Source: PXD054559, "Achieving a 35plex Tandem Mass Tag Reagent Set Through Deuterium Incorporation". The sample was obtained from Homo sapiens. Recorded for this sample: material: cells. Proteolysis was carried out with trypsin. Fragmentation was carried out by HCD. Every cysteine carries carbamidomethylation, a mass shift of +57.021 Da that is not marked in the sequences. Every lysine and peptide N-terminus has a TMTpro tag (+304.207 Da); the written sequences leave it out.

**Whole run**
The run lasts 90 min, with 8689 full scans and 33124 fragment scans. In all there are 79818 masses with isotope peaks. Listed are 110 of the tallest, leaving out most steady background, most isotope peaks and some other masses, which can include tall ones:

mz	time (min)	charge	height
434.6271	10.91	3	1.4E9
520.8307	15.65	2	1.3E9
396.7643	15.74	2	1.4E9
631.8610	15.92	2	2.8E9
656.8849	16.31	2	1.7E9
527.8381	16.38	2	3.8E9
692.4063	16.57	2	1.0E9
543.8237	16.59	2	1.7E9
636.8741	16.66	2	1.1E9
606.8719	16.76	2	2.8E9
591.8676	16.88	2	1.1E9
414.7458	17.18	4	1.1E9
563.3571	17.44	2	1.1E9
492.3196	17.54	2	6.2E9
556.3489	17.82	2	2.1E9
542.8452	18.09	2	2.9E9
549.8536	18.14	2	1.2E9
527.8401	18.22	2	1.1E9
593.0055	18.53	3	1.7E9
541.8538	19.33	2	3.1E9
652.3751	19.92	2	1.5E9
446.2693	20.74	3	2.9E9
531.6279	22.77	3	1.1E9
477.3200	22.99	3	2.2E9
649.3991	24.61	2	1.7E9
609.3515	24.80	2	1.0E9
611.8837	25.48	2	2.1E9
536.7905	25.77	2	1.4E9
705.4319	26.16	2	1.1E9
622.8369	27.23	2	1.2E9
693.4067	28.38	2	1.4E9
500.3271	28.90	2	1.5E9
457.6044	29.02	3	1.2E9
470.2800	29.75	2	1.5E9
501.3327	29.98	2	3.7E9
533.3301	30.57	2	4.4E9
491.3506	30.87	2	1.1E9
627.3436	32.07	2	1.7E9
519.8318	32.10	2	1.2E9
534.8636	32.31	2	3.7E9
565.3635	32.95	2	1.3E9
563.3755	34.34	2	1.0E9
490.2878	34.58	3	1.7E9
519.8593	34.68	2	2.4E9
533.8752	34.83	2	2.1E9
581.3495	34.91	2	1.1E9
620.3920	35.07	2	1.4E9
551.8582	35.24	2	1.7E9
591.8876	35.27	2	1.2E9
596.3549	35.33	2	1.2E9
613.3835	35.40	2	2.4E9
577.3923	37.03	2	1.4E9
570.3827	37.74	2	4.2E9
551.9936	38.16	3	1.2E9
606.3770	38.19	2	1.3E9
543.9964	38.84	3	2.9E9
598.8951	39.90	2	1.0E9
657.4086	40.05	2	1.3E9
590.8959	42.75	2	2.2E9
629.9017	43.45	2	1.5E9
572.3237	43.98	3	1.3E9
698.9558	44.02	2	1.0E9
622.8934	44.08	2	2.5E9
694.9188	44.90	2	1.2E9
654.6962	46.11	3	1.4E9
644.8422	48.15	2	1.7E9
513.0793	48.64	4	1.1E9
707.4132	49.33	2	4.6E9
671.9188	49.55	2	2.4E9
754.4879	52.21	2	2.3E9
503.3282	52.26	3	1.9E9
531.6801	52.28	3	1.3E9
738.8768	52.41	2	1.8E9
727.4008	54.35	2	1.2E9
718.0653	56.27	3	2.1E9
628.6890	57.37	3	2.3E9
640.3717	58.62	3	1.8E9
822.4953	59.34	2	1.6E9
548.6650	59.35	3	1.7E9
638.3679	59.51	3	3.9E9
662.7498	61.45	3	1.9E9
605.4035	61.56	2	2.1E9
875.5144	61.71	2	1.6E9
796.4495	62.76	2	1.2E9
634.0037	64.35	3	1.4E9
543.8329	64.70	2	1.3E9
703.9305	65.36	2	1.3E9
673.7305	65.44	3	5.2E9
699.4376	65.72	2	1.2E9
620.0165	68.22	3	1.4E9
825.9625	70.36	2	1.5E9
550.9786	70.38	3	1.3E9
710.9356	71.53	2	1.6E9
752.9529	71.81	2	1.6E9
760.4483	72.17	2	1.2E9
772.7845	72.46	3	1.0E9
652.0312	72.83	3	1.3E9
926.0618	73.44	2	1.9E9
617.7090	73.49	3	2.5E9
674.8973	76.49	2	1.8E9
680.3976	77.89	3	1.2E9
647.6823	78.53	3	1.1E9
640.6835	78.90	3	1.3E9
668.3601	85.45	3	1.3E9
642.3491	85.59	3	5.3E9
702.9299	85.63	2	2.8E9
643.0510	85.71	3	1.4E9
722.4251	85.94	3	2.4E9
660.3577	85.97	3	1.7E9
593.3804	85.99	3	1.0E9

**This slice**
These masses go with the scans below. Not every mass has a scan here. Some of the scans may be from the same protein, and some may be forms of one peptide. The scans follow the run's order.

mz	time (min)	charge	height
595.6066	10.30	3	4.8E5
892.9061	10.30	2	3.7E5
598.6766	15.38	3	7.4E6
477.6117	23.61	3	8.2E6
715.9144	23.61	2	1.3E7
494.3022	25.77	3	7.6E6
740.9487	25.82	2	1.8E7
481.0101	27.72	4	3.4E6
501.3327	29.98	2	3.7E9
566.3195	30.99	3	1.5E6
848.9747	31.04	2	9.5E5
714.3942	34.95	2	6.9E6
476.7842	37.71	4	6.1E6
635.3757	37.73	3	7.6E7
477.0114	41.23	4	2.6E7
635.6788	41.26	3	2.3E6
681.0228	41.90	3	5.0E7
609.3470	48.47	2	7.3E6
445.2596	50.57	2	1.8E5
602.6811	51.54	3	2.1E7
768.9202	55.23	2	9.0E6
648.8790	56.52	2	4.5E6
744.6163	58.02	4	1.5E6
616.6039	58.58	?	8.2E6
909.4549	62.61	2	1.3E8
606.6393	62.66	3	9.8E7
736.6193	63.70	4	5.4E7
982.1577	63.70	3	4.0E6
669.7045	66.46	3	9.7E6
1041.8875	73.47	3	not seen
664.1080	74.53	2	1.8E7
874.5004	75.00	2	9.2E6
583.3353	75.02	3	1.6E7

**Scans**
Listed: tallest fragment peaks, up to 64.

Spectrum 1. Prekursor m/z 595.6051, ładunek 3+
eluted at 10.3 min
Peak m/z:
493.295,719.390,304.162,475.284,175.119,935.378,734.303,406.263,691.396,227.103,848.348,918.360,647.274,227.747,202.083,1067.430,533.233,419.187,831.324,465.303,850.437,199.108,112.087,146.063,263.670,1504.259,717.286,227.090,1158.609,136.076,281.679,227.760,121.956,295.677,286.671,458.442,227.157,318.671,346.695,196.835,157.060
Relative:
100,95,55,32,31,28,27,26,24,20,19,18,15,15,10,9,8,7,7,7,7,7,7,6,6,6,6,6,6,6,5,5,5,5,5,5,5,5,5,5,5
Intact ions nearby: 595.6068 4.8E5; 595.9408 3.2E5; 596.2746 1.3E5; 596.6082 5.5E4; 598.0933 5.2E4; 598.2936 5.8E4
Interpreted peaks:
mz,ion
112.087,imm R-NH3
175.119,y1
199.108,internal PE-CO
202.083,internal SN
227.103,internal PE
304.162,y2
406.263,b1
419.187,y3
465.303,a2
475.284,b2-H2O
493.295,b2
533.233,y4
647.274,y5
691.396,a4
717.286,y6-NH3
719.390,b4
734.303,y6
831.324,y7-NH3
848.348,y7
850.437,b5
918.360,y8-NH3
935.378,y8
Suggested sequence: TSPEMSNSNNDER (confidence 99%)
Source protein: Telomere-associated protein RIF1 (RIF1, Q5UIP0)

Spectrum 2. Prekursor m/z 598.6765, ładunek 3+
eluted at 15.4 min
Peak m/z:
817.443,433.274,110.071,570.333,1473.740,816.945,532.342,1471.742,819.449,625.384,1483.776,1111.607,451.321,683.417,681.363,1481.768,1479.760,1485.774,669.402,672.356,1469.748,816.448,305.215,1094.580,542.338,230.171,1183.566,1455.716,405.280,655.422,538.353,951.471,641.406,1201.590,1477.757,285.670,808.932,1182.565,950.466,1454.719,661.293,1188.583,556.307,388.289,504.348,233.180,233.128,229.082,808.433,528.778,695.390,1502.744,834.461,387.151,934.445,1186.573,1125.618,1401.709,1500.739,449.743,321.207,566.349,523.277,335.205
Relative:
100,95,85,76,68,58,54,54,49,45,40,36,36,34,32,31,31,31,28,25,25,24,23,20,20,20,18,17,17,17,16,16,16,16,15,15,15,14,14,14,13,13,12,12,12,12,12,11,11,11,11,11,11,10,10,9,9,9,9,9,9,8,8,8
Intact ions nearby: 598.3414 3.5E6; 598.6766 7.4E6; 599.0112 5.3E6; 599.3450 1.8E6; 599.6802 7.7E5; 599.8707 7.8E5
Interpreted peaks:
mz,ion
110.071,imm H
285.670,b2 2+
305.215,intact tag
405.280,a1
433.274,b1
451.321,y1
542.338,a2
556.307,y6 2+
566.349,y2
570.333,b2
655.422,a3
661.293,internal PYRED
672.356,b8 2+
683.417,b3
695.390,y3
834.461,y4-NH3
1094.580,y6-NH3
1111.607,y6
Suggested sequence: QHIPYREDK (confidence 99%)
Source protein: Casein kinase I isoform alpha (CSNK1A1, P48729) (or a close relative)

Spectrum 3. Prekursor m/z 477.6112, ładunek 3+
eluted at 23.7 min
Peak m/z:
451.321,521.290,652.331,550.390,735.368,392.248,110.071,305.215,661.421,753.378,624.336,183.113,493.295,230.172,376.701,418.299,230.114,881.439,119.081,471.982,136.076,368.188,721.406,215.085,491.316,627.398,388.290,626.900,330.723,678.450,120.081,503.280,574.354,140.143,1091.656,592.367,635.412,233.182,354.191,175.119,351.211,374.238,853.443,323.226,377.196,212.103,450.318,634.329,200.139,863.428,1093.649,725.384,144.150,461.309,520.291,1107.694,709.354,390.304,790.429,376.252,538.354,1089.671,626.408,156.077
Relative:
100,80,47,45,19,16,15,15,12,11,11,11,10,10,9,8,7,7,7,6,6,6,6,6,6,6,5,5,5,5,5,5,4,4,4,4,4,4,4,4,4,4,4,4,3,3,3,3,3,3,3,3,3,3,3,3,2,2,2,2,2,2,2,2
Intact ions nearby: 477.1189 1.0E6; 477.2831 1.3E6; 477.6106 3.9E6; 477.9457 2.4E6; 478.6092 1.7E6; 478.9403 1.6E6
Interpreted peaks:
mz,ion
212.103,internal TQ-H2O
230.114,internal TQ
305.215,intact tag
392.248,b1
451.321,y1
493.295,a2
503.280,b2-H2O
520.291,y6 2+
521.290,b2
550.390,y2
624.336,a3
652.331,b3
661.421,y3-NH3
678.450,y3
725.384,a4
735.368,b4-H2O
753.378,b4
853.443,a5
863.428,b5-H2O
881.439,b5
Suggested sequence: SEMTQVK (confidence 99%)
Source protein: Sulfite oxidase, mitochondrial (SUOX, P51687)

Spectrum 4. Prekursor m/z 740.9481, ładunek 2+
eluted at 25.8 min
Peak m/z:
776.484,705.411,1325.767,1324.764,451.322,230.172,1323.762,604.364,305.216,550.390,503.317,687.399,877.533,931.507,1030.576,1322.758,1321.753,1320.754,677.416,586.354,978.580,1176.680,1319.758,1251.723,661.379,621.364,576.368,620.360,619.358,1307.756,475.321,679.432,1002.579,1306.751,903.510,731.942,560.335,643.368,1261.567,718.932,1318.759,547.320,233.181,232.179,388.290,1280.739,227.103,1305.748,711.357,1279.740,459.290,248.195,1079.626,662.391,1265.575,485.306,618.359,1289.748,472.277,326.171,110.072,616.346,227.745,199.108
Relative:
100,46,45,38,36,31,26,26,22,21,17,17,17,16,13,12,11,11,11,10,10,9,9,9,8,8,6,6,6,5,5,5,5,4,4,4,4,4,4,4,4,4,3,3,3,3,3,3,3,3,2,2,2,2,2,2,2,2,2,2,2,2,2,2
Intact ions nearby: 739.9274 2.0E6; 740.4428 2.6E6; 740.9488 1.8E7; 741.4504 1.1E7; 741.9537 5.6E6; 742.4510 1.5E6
Interpreted peaks:
mz,ion
199.108,internal TP
227.103,internal PE
305.216,intact tag
326.171,internal PEV
451.322,y1
475.321,a2
485.306,b2-H2O
503.317,b2
550.390,y2
576.368,a3
586.354,b3-H2O
604.364,b3
677.416,a4
679.432,y3
687.399,b4-H2O
705.411,b4
731.942,parent-H2O 2+
776.484,y4
877.533,y5
903.510,a6
931.507,b6
978.580,y6
1002.579,a7
1030.576,b7
1079.626,y7
Suggested sequence: PTTTPEVK (confidence 99%)
Source protein: Microtubule-associated protein 1B (MAP1B, P46821)

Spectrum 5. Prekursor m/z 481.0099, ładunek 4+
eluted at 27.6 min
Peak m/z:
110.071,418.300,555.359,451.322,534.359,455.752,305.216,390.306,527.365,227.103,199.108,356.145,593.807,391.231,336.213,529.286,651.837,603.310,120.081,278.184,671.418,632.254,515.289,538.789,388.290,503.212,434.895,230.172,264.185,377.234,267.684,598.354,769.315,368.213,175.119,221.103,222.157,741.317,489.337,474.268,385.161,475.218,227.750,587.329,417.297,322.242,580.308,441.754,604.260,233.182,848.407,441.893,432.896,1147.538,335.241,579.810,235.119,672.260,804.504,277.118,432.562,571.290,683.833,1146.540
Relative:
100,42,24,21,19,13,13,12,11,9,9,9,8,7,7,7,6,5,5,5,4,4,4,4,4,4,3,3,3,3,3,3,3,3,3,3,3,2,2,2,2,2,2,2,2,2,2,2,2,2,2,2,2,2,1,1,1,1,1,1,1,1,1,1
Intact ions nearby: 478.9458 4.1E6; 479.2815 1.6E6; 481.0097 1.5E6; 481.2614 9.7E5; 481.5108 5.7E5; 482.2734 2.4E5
Interpreted peaks:
mz,ion
110.071,imm H
120.081,imm F
199.108,internal PE-CO
227.103,internal PE
235.119,internal HP
277.118,internal EF
278.184,b2 2+
305.216,intact tag
336.213,y3-CH4SO 2+
356.145,internal PEE
368.213,y3 2+
390.306,a1
391.231,b4 2+
418.300,b1
441.893,b8 3+
451.322,y1
455.752,b5 2+
503.212,internal PEEF
527.365,a2
529.286,b6 2+
534.359,y2-CH4SO
555.359,b2
593.807,b7 2+
598.354,y2
632.254,internal PEEFE
651.837,y8-CH4SO 2+
671.418,y3-CH4SO
683.833,y8 2+
769.315,internal PEEFEH
Suggested sequence: LHPEEFEHM(+15.99)K (confidence 99%)
Source protein: Reticulocalbin-1 (RCN1, Q15293)

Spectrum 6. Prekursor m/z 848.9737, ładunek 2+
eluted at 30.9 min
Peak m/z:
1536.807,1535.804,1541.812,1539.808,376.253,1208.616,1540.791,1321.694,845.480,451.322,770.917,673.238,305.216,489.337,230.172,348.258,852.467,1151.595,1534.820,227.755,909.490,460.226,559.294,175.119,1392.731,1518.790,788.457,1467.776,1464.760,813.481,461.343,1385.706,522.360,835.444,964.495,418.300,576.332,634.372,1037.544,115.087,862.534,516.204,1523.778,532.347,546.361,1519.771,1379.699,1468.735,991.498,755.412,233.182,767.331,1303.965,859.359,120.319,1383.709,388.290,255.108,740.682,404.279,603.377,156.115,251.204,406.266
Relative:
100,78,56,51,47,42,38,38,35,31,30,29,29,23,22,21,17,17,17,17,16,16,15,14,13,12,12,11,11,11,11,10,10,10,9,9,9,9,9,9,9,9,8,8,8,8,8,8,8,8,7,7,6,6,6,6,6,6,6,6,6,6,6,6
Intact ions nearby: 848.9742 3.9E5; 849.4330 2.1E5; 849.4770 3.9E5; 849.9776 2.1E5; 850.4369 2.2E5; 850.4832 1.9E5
Interpreted peaks:
mz,ion
175.119,y1
305.216,intact tag
348.258,a1
376.253,b1
460.226,y6
461.343,a2
489.337,b2
546.361,b3
559.294,y7
603.377,b4
755.412,y9
788.457,b7
835.444,y10-NH3
845.480,b8
852.467,y10
909.490,y11
1037.544,y13
1151.595,y15
1208.616,y16
1321.694,y17
Suggested sequence: ALGGGGAGPPVVGGGGGR (confidence 99%)
Source protein: Oxysterol-binding protein 1 (OSBP, P22059)

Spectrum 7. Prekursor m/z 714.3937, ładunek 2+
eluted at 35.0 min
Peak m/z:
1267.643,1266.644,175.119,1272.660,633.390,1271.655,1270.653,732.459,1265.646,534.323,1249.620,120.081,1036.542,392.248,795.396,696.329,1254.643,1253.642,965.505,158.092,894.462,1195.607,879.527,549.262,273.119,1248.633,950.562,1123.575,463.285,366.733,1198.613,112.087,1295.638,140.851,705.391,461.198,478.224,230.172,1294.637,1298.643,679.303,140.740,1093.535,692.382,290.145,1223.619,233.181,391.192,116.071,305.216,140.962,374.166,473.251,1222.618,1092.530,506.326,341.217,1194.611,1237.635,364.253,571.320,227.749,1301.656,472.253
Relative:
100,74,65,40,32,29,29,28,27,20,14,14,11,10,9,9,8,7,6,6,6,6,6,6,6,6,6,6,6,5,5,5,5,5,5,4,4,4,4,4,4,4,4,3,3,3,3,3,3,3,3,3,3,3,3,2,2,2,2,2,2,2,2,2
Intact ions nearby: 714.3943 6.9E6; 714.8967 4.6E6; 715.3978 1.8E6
Interpreted peaks:
mz,ion
112.087,imm R-NH3
120.081,imm F
158.092,y1-NH3
175.119,y1
273.119,y2-NH3
290.145,y2
305.216,intact tag
341.217,internal AAVV
364.253,a1
374.166,y3-NH3
391.192,y3
392.248,b1
461.198,y4-NH3
463.285,b2
478.224,y4
506.326,a3
534.323,b3
549.262,y5
633.390,b4
679.303,y6-NH3
696.329,y6
705.391,parent-H2O 2+
732.459,b5
795.396,y7
879.527,b6
894.462,y8
950.562,b7
965.505,y9
1036.542,y10
Suggested sequence: SAAVVFASTDR (confidence 99%)
Source protein: Short-chain specific acyl-CoA dehydrogenase, mitochondrial (ACADS, P16219)

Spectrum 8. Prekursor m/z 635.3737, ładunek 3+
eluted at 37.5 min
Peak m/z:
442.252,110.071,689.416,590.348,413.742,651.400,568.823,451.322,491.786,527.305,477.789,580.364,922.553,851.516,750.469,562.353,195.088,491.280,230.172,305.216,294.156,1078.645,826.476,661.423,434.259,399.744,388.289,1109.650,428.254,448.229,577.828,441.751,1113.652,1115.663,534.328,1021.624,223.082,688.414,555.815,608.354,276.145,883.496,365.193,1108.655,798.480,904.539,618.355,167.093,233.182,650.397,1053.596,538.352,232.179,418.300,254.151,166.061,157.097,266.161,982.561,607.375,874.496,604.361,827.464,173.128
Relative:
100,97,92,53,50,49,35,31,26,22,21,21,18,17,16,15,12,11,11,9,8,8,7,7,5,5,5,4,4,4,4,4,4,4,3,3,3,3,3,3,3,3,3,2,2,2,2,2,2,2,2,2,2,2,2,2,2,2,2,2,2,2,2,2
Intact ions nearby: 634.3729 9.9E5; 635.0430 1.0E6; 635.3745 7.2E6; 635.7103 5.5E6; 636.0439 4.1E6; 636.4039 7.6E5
Interpreted peaks:
mz,ion
110.071,imm H
157.097,internal GV
167.093,internal HG-CO
195.088,internal HG
294.156,internal VHG
305.216,intact tag
365.193,internal HGVA
413.742,b5 2+
434.259,b1
442.252,b6 2+
451.322,y1
491.280,b2
491.786,b7 2+
527.305,b8 2+
562.353,a3
568.823,b9-H2O 2+
577.828,b9 2+
580.364,y2
590.348,b3
608.354,y9 2+
618.355,b10-H2O 2+
651.400,y3
661.423,a4
689.416,b4
750.469,y4
798.480,a5
826.476,b5
851.516,y5
883.496,b6
904.539,y6-H2O
922.553,y6
982.561,b7
1021.624,y7
1053.596,b8
1078.645,y8
Suggested sequence: EGVVHGVATVAEK (confidence 99%)
Source protein: Alpha-synuclein (SNCA, P37840)

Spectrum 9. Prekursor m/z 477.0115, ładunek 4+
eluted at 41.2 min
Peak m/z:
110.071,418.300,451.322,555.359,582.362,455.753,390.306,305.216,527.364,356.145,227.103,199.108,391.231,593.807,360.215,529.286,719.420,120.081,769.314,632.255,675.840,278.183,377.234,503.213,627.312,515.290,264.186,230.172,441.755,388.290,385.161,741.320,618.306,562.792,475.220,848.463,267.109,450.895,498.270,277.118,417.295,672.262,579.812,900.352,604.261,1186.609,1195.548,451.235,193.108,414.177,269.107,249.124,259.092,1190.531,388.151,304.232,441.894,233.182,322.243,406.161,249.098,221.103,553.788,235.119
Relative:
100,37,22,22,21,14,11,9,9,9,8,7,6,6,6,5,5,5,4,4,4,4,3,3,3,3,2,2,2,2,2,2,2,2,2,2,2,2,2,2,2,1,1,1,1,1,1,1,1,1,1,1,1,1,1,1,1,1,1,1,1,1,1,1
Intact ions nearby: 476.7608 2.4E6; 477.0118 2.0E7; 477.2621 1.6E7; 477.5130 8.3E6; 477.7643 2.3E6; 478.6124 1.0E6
Against scan 5, this peptide measures about 15.99 Da lighter. Recurring here: scan 5's b2, b2 2+, b4 2+, b5 2+, b6 2+, b7 2+, b8 3+ and y1. Moved by the same mass, divided by the ion's charge: scan 5's y2 to 582.362, y3 2+ to 360.215, y8 2+ to 675.840.
Interpreted peaks:
mz,ion
110.071,imm H
120.081,imm F
199.108,internal PE-CO
227.103,internal PE
235.119,internal HP
249.098,internal EH-H2O
249.124,internal EF-CO
259.092,internal EE
267.109,internal EH
269.107,internal HM
277.118,internal EF
278.183,b2 2+
305.216,intact tag
356.145,internal PEE
360.215,y3 2+
388.151,internal EEF-H2O
390.306,a1
391.231,b4 2+
406.161,internal EEF
414.177,internal FEH
418.300,b1
441.894,b8 3+
450.895,y8 3+
451.322,y1
455.753,b5 2+
498.270,y5 2+
503.213,internal PEEF
527.364,a2
529.286,b6 2+
553.788,y6-H2O 2+
555.359,b2
562.792,y6 2+
582.362,y2
593.807,b7 2+
618.306,y7-H2O 2+
627.312,y7 2+
632.255,internal PEEFE
675.840,y8 2+
719.420,y3
769.314,internal PEEFEH
848.463,y4
1186.609,b7
Suggested sequence: LHPEEFEHMK (confidence 99%)
Source protein: Reticulocalbin-1 (RCN1, Q15293)

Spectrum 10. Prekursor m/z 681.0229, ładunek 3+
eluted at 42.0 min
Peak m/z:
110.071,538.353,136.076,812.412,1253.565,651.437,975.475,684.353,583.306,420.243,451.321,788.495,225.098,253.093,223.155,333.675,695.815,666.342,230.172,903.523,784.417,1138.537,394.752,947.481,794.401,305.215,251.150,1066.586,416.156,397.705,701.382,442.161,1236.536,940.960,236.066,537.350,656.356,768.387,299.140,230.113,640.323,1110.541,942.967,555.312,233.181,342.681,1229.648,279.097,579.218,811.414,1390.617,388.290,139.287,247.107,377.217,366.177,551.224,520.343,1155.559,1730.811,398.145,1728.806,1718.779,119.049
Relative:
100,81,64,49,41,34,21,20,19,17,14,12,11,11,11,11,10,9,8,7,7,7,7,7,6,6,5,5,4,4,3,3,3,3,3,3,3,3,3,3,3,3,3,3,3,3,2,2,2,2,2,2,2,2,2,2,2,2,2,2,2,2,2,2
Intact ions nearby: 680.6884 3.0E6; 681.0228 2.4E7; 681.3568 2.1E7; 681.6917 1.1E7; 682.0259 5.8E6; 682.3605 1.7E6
Interpreted peaks:
mz,ion
110.071,imm H
136.076,imm Y
223.155,internal HI-CO
225.098,internal DH-CO
230.113,internal TQ
251.150,internal HI
253.093,internal DH
279.097,internal YD
305.215,intact tag
366.177,internal DHI
394.752,y4 2+
416.156,internal YDH
420.243,b1
442.161,internal YYD
451.321,y1
520.343,y2-H2O
538.353,y2
555.312,a2
579.218,internal YYDH
583.306,b2
651.437,y3
656.356,a3
666.342,b3-H2O
684.353,b3
695.815,b8 2+
784.417,a4
788.495,y4
794.401,b4-H2O
811.414,y10 2+
812.412,b4
903.523,y5
947.481,a5
975.475,b5
1066.586,y6
1110.541,a6
1138.537,b6
1229.648,y7
1236.536,b7-NH3
1253.565,b7
1390.617,b8
Suggested sequence: DYTQYYDHISK (confidence 99%)
Source protein: Translation initiation factor eIF2 assembly protein (CDC123, O75794)

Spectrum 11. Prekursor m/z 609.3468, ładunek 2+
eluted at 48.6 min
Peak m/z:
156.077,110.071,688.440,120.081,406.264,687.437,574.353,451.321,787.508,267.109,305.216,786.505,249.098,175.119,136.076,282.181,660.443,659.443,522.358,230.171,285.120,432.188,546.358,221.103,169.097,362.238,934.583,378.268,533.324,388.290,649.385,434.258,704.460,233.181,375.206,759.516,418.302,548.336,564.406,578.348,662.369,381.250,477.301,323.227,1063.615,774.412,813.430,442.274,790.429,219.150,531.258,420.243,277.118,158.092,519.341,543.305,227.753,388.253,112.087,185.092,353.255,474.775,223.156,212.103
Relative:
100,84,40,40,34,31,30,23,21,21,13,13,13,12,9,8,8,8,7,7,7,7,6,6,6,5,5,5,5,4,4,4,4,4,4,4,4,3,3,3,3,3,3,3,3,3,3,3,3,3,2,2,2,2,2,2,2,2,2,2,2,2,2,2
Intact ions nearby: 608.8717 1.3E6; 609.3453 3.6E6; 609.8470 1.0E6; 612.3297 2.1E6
Interpreted peaks:
mz,ion
110.071,imm H
120.081,imm F
156.077,y1
169.097,internal PA
267.109,y2-H2O
277.118,internal FE
282.181,internal PAL
285.120,y2
305.216,intact tag
378.268,a1
381.250,internal PALV
406.264,b1
432.188,y3
531.258,y4
546.358,a3
574.353,b3
659.443,a4
687.437,b4
786.505,b5
Suggested sequence: TPALVFEH (confidence 99%)
Source protein: Casein kinase II subunit alpha (CSNK2A1, P68400) (or a close relative)

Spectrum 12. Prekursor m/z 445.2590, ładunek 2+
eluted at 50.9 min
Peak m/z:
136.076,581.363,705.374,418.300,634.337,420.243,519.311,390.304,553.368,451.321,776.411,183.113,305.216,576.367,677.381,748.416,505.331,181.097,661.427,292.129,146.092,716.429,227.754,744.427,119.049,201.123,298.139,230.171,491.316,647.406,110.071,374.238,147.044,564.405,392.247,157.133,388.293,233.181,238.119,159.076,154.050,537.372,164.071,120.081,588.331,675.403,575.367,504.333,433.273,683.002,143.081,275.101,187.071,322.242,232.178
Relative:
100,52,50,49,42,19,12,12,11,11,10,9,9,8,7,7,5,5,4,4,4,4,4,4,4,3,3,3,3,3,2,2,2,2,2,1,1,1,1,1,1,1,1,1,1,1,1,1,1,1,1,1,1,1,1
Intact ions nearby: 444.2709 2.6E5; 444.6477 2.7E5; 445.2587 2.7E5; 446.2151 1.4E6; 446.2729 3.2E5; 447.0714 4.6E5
Interpreted peaks: nothing assigned
Suggested sequence: no confident match

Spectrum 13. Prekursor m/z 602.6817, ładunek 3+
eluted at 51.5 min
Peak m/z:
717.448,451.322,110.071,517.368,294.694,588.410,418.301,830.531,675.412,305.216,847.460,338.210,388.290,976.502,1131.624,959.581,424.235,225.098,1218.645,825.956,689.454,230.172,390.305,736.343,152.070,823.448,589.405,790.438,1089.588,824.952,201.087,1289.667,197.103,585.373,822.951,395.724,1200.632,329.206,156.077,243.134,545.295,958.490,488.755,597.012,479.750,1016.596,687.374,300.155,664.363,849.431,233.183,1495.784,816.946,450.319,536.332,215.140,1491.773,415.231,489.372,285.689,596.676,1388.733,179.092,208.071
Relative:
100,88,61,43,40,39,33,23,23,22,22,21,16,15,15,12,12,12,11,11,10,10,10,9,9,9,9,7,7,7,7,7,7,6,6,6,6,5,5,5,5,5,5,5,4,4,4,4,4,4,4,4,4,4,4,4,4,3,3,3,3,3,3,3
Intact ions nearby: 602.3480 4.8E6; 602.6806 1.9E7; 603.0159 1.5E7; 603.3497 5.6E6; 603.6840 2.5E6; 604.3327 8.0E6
Interpreted peaks:
mz,ion
110.071,imm H
197.103,internal SH-CO
201.087,internal AE
215.140,internal EL-CO
225.098,internal SH
243.134,internal EL
294.694,y2 2+
300.155,internal VAE
305.216,intact tag
329.206,y3-H2O 2+
338.210,y3 2+
390.305,a1
395.724,y4 2+
415.231,y5-H2O 2+
418.301,b1
424.235,y5 2+
451.322,y1
479.750,y6-H2O 2+
488.755,y6 2+
489.372,a2
517.368,b2
545.295,y7 2+
588.410,b3
596.676,parent-H2O 3+
597.012,parent-NH3 3+
675.412,y3
689.454,a4
717.448,b4
790.438,y4
830.531,b5
847.460,y5
958.490,y6-H2O
959.581,b6
976.502,y6
1016.596,b7
1089.588,y7
1131.624,b8
1218.645,b9
1289.667,y9
1388.733,y10
Suggested sequence: LVAELEGDSHK (confidence 99%)
Source protein: FK506-binding protein-like (FKBPL, Q9UIM3)

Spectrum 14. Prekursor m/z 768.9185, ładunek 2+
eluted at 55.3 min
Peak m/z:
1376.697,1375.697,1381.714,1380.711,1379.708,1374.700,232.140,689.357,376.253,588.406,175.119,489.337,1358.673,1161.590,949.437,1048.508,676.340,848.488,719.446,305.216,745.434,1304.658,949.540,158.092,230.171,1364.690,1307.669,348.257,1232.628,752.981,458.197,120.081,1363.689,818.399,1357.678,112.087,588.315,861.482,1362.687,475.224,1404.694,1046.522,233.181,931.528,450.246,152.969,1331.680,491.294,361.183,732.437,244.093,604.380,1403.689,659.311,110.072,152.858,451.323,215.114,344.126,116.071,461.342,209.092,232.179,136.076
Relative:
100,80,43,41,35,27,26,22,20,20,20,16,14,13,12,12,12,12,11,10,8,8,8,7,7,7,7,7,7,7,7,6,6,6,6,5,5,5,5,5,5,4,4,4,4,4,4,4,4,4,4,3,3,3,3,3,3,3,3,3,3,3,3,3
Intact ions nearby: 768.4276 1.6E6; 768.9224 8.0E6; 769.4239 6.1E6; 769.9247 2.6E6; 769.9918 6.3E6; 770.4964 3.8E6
Interpreted peaks:
mz,ion
112.087,imm R-NH3
158.092,y1-NH3
175.119,y1
215.114,y2-NH3
232.140,y2
305.216,intact tag
348.257,a1
361.183,y3
376.253,b1
458.197,y4-NH3
461.342,a2
475.224,y4
489.337,b2
588.315,y5
588.406,b3
689.357,y6
719.446,b4
818.399,y7
848.488,b5
931.528,b6-H2O
949.437,y8
949.540,b6
1048.508,y9
1161.590,y10
Suggested sequence: ALVMETLNEGR (confidence 90%)
Source protein: RUS family member 1 (RUSF1, Q96GQ5)

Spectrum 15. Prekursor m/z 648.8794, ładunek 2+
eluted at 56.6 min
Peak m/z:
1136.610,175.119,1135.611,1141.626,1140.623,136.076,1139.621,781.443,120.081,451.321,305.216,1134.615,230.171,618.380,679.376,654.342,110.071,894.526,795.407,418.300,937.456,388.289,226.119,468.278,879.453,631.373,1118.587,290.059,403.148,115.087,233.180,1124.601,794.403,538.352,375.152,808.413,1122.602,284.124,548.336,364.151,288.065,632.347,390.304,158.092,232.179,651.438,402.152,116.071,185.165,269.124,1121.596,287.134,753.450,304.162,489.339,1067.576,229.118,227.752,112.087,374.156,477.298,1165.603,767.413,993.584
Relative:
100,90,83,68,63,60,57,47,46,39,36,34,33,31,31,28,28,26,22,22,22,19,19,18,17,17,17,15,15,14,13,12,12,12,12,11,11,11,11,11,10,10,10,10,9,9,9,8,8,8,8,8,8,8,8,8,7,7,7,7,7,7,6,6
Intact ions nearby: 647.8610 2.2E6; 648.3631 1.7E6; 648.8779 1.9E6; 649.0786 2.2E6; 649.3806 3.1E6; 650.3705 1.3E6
Interpreted peaks:
mz,ion
112.087,imm R-NH3
136.076,imm Y
158.092,y1-NH3
175.119,y1
287.134,y2-NH3
304.162,y2
305.216,intact tag
364.151,internal AEY
390.304,a1
418.300,b1
489.339,b2
618.380,b3
679.376,y5
753.450,a4
781.443,b4
808.413,y6
879.453,y7
894.526,b5
993.584,b6
Suggested sequence: LAEYLVER (confidence 98%)
Source protein: Neuron navigator 1 (NAV1, Q8NEY1)

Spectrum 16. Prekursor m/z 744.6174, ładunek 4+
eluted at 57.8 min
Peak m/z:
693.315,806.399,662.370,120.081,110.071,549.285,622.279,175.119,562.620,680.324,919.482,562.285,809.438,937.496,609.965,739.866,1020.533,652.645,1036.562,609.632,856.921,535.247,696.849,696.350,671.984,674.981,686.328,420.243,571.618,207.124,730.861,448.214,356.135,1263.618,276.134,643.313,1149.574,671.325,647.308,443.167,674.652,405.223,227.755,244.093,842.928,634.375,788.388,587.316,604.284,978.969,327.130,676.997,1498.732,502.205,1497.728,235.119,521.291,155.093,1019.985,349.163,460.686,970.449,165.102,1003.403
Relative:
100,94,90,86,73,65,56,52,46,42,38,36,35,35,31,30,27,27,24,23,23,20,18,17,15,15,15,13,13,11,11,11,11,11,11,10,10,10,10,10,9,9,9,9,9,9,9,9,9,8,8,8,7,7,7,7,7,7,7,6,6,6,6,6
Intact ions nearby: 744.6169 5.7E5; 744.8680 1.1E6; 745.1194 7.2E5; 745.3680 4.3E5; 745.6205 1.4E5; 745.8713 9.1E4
Interpreted peaks:
mz,ion
110.071,imm H
120.081,imm F
175.119,y1
207.124,internal PH-CO
235.119,internal PH
244.093,internal NE
276.134,internal FQ
349.163,internal PHN
356.135,internal HW(+31.99)
420.243,b1
443.167,internal HW(+31.99)S
448.214,y4
521.291,a2
535.247,y5
549.285,b2
571.618,b11 3+
587.316,b7 2+
609.632,b12 3+
609.965,b12 3+ isotope
622.279,y6
634.375,a3
647.308,y17 3+
652.645,b13 3+
662.370,b3
680.324,y18 3+
686.328,b14 3+
693.315,y7
696.350,b8 2+
696.849,b8 2+ isotope
730.861,b9-H2O 2+
739.866,b9 2+
788.388,b10 2+
806.399,y8
809.438,b4
856.921,b11 2+
919.482,y9
937.496,b5
970.449,y17 2+
1019.985,y18 2+
1020.533,y10
1036.562,b6
1149.574,y11
1263.618,y12
1497.728,y14
1498.732,y14 isotope
Suggested sequence: DEIFQVHW(+31.99)SPHNETILASSGTDR (confidence 90%)
Source protein: Histone-binding protein RBBP7 (RBBP7, Q16576)

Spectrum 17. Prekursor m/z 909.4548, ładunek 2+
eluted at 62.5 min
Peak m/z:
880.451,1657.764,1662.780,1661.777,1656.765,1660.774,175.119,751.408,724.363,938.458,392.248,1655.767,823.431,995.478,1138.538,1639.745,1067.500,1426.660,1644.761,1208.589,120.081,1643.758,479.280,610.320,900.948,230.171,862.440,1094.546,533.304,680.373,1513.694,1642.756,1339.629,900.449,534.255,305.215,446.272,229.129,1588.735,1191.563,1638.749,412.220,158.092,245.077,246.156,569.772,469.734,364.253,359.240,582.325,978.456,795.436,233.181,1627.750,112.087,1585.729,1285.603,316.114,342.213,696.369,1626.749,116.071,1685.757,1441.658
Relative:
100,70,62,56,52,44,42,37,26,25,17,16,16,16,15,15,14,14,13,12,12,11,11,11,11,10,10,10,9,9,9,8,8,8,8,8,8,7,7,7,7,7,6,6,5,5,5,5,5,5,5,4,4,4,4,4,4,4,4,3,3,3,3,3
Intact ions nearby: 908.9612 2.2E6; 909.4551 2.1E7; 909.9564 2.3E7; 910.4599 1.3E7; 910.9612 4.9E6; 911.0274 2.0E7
Interpreted peaks:
mz,ion
112.087,imm R-NH3
120.081,imm F
158.092,y1-NH3
175.119,y1
229.129,y2-NH3
245.077,internal DE
246.156,y2
305.215,intact tag
316.114,internal DEA
342.213,y3-NH3
359.240,y3
364.253,a1
392.248,b1
446.272,y4
479.280,b2
533.304,y5
582.325,a3
610.320,b3
680.373,y6
696.369,a4
724.363,b4
751.408,y7
795.436,a5
823.431,b5
862.440,y8-H2O
880.451,y8
900.449,parent-H2O 2+
900.948,parent-NH3 2+
938.458,b6
978.456,y9-NH3
995.478,y9
1067.500,b7
1094.546,y10
1138.538,b8
1191.563,y11-NH3
1208.589,y11
1285.603,b9
1339.629,y12
1426.660,y13
1441.658,b11-H2O
1626.749,b13-NH3
1627.750,b13-NH3 isotope
Suggested sequence: SSMNVDEAFSSLAR (confidence 99%)
Source protein: Ras-related protein Rab-13 (RAB13, P51153)

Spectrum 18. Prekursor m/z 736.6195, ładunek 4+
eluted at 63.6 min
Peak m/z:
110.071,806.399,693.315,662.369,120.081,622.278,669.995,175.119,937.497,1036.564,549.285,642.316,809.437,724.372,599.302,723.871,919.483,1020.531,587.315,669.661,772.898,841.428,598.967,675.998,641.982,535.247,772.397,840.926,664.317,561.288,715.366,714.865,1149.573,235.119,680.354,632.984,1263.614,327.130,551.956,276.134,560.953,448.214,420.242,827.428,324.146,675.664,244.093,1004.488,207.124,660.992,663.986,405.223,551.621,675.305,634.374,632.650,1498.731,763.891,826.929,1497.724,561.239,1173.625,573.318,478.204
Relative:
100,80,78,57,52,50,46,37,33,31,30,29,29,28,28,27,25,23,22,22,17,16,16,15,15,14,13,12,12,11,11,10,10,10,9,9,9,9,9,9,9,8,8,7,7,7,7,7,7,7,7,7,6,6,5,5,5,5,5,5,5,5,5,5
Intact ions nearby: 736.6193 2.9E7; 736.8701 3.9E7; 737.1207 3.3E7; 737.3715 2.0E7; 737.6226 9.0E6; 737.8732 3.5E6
Against scan 16, the neutral mass is about 31.99 Da lighter. Shared peaks include that scan's y6, y7, y8, y9, y10, y11, y12 and y14. Moved by the same mass, divided by the ion's charge: scan 16's b8 2+ to 680.354, b9 2+ to 723.871, b10 2+ to 772.397, b11 2+ to 840.926, b11 3+ to 560.953.
Interpreted peaks:
mz,ion
110.071,imm H
120.081,imm F
175.119,y1
207.124,internal PH-CO
235.119,internal PH
244.093,internal NE
276.134,internal FQ
324.146,internal HW
420.242,b1
448.214,y4
478.204,internal PHNE
535.247,y5
549.285,b2
560.953,b11 3+
561.288,b11 3+ isotope
587.315,b7 2+
598.967,b12 3+
599.302,b12 3+ isotope
622.278,y6
634.374,a3
641.982,b13 3+
642.316,b13 3+ isotope
662.369,b3
669.661,y18 3+
669.995,y18 3+ isotope
675.305,y7-H2O
675.664,b14 3+
675.998,b14 3+ isotope
680.354,b8 2+
693.315,y7
714.865,b9-H2O 2+
715.366,b9-H2O 2+ isotope
723.871,b9 2+
724.372,b9 2+ isotope
763.891,b10-NH3 2+
772.397,b10 2+
772.898,b10 2+ isotope
806.399,y8
809.437,b4
840.926,b11 2+
841.428,b11 2+ isotope
919.483,y9
937.497,b5
1004.488,b14-NH3 2+
1020.531,y10
1036.564,b6
1149.573,y11
1173.625,b7
1263.614,y12
1497.724,y14
1498.731,y14 isotope
Suggested sequence: DEIFQVHWSPHNETILASSGTDR (confidence 99%)
Source protein: Histone-binding protein RBBP7 (RBBP7, Q16576)

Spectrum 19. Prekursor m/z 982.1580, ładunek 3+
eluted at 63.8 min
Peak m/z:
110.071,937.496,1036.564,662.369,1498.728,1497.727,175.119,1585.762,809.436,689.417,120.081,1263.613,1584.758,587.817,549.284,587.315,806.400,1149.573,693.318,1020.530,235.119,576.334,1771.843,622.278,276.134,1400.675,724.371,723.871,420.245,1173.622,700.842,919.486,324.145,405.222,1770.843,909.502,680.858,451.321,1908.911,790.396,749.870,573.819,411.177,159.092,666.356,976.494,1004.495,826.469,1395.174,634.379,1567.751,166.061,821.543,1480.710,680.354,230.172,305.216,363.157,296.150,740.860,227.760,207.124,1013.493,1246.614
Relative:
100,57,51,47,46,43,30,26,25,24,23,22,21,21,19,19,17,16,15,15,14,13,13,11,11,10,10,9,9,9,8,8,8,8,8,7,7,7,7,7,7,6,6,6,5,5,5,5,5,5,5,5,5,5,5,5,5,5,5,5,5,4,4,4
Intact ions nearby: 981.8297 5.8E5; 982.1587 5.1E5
Interpreted peaks:
mz,ion
110.071,imm H
120.081,imm F
159.092,imm W
175.119,y1
207.124,internal PH-CO
235.119,internal PH
276.134,internal FQ
296.150,internal HW-CO
305.216,intact tag
324.145,internal HW
411.177,internal HWS
420.245,b1
549.284,b2
587.315,b7 2+
587.817,b7 2+ isotope
622.278,y6
634.379,a3
662.369,b3
680.354,b8 2+
680.858,b8 2+ isotope
693.318,y7
700.842,y13 2+
723.871,b9 2+
724.371,b9 2+ isotope
740.860,y14-NH3 2+
806.400,y8
809.436,b4
909.502,a5
919.486,y9
937.496,b5
1020.530,y10
1036.564,b6
1149.573,y11
1173.622,b7
1263.613,y12
1400.675,y13
1480.710,y14-NH3
1497.727,y14
1498.728,y14 isotope
1584.758,y15
1585.762,y15 isotope
1770.843,y16
1771.843,y16 isotope
Suggested sequence: DEIFQVHWSPHNETILASSGTDR selected as M+1 (confidence 99%)
Source protein: Histone-binding protein RBBP7 (RBBP7, Q16576)

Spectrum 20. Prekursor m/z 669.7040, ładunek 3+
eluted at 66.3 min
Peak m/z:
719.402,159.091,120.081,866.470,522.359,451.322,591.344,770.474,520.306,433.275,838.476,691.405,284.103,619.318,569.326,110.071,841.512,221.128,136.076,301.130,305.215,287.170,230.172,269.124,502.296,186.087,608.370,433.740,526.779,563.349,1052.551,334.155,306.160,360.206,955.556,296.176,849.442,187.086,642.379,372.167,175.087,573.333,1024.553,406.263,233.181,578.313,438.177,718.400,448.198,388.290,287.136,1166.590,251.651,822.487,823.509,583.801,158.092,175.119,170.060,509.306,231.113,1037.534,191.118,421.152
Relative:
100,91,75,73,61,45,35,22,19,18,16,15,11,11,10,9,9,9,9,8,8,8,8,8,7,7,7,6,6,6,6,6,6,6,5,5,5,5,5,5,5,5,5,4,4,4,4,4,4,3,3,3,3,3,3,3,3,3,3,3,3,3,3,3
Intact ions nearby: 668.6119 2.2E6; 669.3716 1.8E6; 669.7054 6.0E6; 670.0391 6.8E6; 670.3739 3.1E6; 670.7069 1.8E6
Interpreted peaks:
mz,ion
120.081,imm F
158.092,internal NA-CO
159.091,imm W
186.087,internal NA
269.124,internal SAQ-H2O
287.136,internal SAQ
301.130,internal WN
305.215,intact tag
306.160,internal FW-CO
334.155,internal FW
372.167,internal WNA
433.275,b1
448.198,internal FWN
451.322,y1
502.296,b2-H2O
520.306,b2
522.359,y2
563.349,a3
573.333,b3-H2O
591.344,b3
691.405,a4
719.402,b4
770.474,y4
823.509,y5-H2O
838.476,a5
841.512,y5
849.442,b5-NH3
866.470,b5
955.556,y6
1024.553,a6
1052.551,b6
1166.590,b7
Suggested sequence: QSAQFWNATFAK (confidence 99%)
Source protein: Telomere-associated protein RIF1 (RIF1, Q5UIP0)

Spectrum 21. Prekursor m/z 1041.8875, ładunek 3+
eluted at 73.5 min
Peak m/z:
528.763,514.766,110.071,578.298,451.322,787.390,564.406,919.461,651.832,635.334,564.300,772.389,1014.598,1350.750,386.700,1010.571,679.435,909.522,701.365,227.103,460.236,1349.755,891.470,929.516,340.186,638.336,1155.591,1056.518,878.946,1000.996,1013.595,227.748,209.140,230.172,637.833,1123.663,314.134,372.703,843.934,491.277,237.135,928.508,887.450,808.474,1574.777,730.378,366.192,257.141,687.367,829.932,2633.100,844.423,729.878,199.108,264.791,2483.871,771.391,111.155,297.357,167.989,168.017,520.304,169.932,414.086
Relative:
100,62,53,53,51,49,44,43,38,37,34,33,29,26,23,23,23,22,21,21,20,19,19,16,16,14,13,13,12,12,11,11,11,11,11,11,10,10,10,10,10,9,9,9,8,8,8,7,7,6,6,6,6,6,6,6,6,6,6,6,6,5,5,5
Interpreted peaks:
mz,ion
110.071,imm H
199.108,internal PE-CO
209.140,internal HV-CO
227.103,internal PE
237.135,internal HV
314.134,internal SPE
340.186,internal PEI
386.700,b4 2+
451.322,y1
460.236,b5 2+
520.304,b2
528.763,b6 2+
564.406,y2
578.298,b7 2+
635.334,b3
651.832,b8 2+
679.435,y3
701.365,b9 2+
729.878,b10 2+
730.378,b10 2+ isotope
772.389,b4
787.390,b11 2+
808.474,y4
843.934,b12 2+
887.450,b13 2+
891.470,a5
909.522,y5
919.461,b5
1010.571,y6
1056.518,b6
1123.663,y7
1155.591,b7
1349.755,y9
1350.750,y9 isotope
Suggested sequence: SQDHFHVFVGDLSPEITTEDIK selected as M+1 (confidence 99%)
Source protein: Cytotoxic granule associated RNA binding protein TIA1 (TIA1, P31483)

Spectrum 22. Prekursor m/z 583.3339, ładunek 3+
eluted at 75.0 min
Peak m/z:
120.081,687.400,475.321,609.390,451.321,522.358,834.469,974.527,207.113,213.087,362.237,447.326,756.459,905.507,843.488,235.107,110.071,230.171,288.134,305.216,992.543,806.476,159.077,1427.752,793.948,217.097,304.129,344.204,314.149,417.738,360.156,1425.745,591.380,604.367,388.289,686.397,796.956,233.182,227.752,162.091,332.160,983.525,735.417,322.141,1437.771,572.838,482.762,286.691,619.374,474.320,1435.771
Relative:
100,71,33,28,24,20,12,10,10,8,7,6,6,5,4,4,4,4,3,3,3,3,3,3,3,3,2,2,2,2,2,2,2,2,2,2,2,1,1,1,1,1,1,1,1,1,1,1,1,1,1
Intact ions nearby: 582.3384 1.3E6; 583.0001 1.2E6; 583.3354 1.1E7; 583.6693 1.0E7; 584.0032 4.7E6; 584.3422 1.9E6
Interpreted peaks:
mz,ion
120.081,imm F
159.077,internal AS
207.113,internal SF-CO
213.087,internal PD
217.097,internal SF-H2O
235.107,internal SF
304.129,internal SFS-H2O
305.216,intact tag
322.141,internal SFS
360.156,internal PDF
362.237,b1
447.326,a2
451.321,y1
475.321,b2
522.358,y2
591.380,y3-H2O
609.390,y3
687.400,b4
756.459,y4
806.476,a5
834.469,b5
843.488,y5
905.507,b6
974.527,b7-H2O
992.543,b7
Suggested sequence: GLPDFASFSAK (confidence 99%)
Source protein: Peroxisomal 2,4-dienoyl-CoA reductase [(3E)-enoyl-CoA-producing] (DECR2, Q9NUI1)

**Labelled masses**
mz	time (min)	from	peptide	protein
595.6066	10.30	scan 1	TSPEMSNSNNDER	RIF1
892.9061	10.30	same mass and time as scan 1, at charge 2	TSPEMSNSNNDER	RIF1
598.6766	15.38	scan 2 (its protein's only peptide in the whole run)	QHIPYREDK	CSNK1A1 (or a close relative) (rests on one peptide)
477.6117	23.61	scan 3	SEMTQVK	SUOX
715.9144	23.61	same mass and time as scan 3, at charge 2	SEMTQVK	SUOX
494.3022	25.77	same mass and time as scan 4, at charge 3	PTTTPEVK	MAP1B
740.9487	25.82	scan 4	PTTTPEVK	MAP1B
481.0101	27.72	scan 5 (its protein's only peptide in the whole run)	LHPEEFEHM(+15.99)K	RCN1 (rests on one peptide)
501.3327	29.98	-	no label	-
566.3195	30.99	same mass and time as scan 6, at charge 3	ALGGGGAGPPVVGGGGGR	OSBP
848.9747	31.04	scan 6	ALGGGGAGPPVVGGGGGR	OSBP
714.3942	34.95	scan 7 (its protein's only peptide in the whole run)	SAAVVFASTDR	ACADS (rests on one peptide)
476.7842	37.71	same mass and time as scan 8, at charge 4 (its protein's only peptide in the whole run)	EGVVHGVATVAEK	SNCA (rests on one peptide)
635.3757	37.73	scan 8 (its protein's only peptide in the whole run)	EGVVHGVATVAEK	SNCA (rests on one peptide)
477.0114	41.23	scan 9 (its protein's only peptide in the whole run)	LHPEEFEHMK	RCN1 (rests on one peptide)
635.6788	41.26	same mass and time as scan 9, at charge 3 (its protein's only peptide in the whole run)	LHPEEFEHMK	RCN1 (rests on one peptide)
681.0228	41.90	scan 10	DYTQYYDHISK	CDC123
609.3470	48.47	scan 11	TPALVFEH	CSNK2A1 (or a close relative)
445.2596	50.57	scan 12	no label	-
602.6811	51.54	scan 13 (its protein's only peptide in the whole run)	LVAELEGDSHK	FKBPL (rests on one peptide)
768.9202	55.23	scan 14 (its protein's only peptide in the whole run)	ALVMETLNEGR	RUSF1 (rests on one peptide)
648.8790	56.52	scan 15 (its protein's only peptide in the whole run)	LAEYLVER	NAV1 (rests on one peptide)
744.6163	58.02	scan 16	DEIFQVHW(+31.99)SPHNETILASSGTDR	RBBP7
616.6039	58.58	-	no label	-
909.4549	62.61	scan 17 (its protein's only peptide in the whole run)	SSMNVDEAFSSLAR	RAB13 (rests on one peptide)
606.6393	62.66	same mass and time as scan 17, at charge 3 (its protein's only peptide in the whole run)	SSMNVDEAFSSLAR	RAB13 (rests on one peptide)
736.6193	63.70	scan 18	DEIFQVHWSPHNETILASSGTDR	RBBP7
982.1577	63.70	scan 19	DEIFQVHWSPHNETILASSGTDR selected as M+1	RBBP7
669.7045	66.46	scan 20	QSAQFWNATFAK	RIF1
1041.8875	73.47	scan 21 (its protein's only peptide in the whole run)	SQDHFHVFVGDLSPEITTEDIK selected as M+1	TIA1 (rests on one peptide)
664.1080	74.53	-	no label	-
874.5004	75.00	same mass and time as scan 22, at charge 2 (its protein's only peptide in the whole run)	GLPDFASFSAK	DECR2 (rests on one peptide)
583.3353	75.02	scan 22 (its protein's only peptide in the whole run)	GLPDFASFSAK	DECR2 (rests on one peptide)

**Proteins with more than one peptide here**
- Scans 1 and 20: 2 peptides of Telomere-associated protein RIF1 (RIF1, Q5UIP0). These scans cover residues 930-941 and 1161-1173 of its 2472 residues.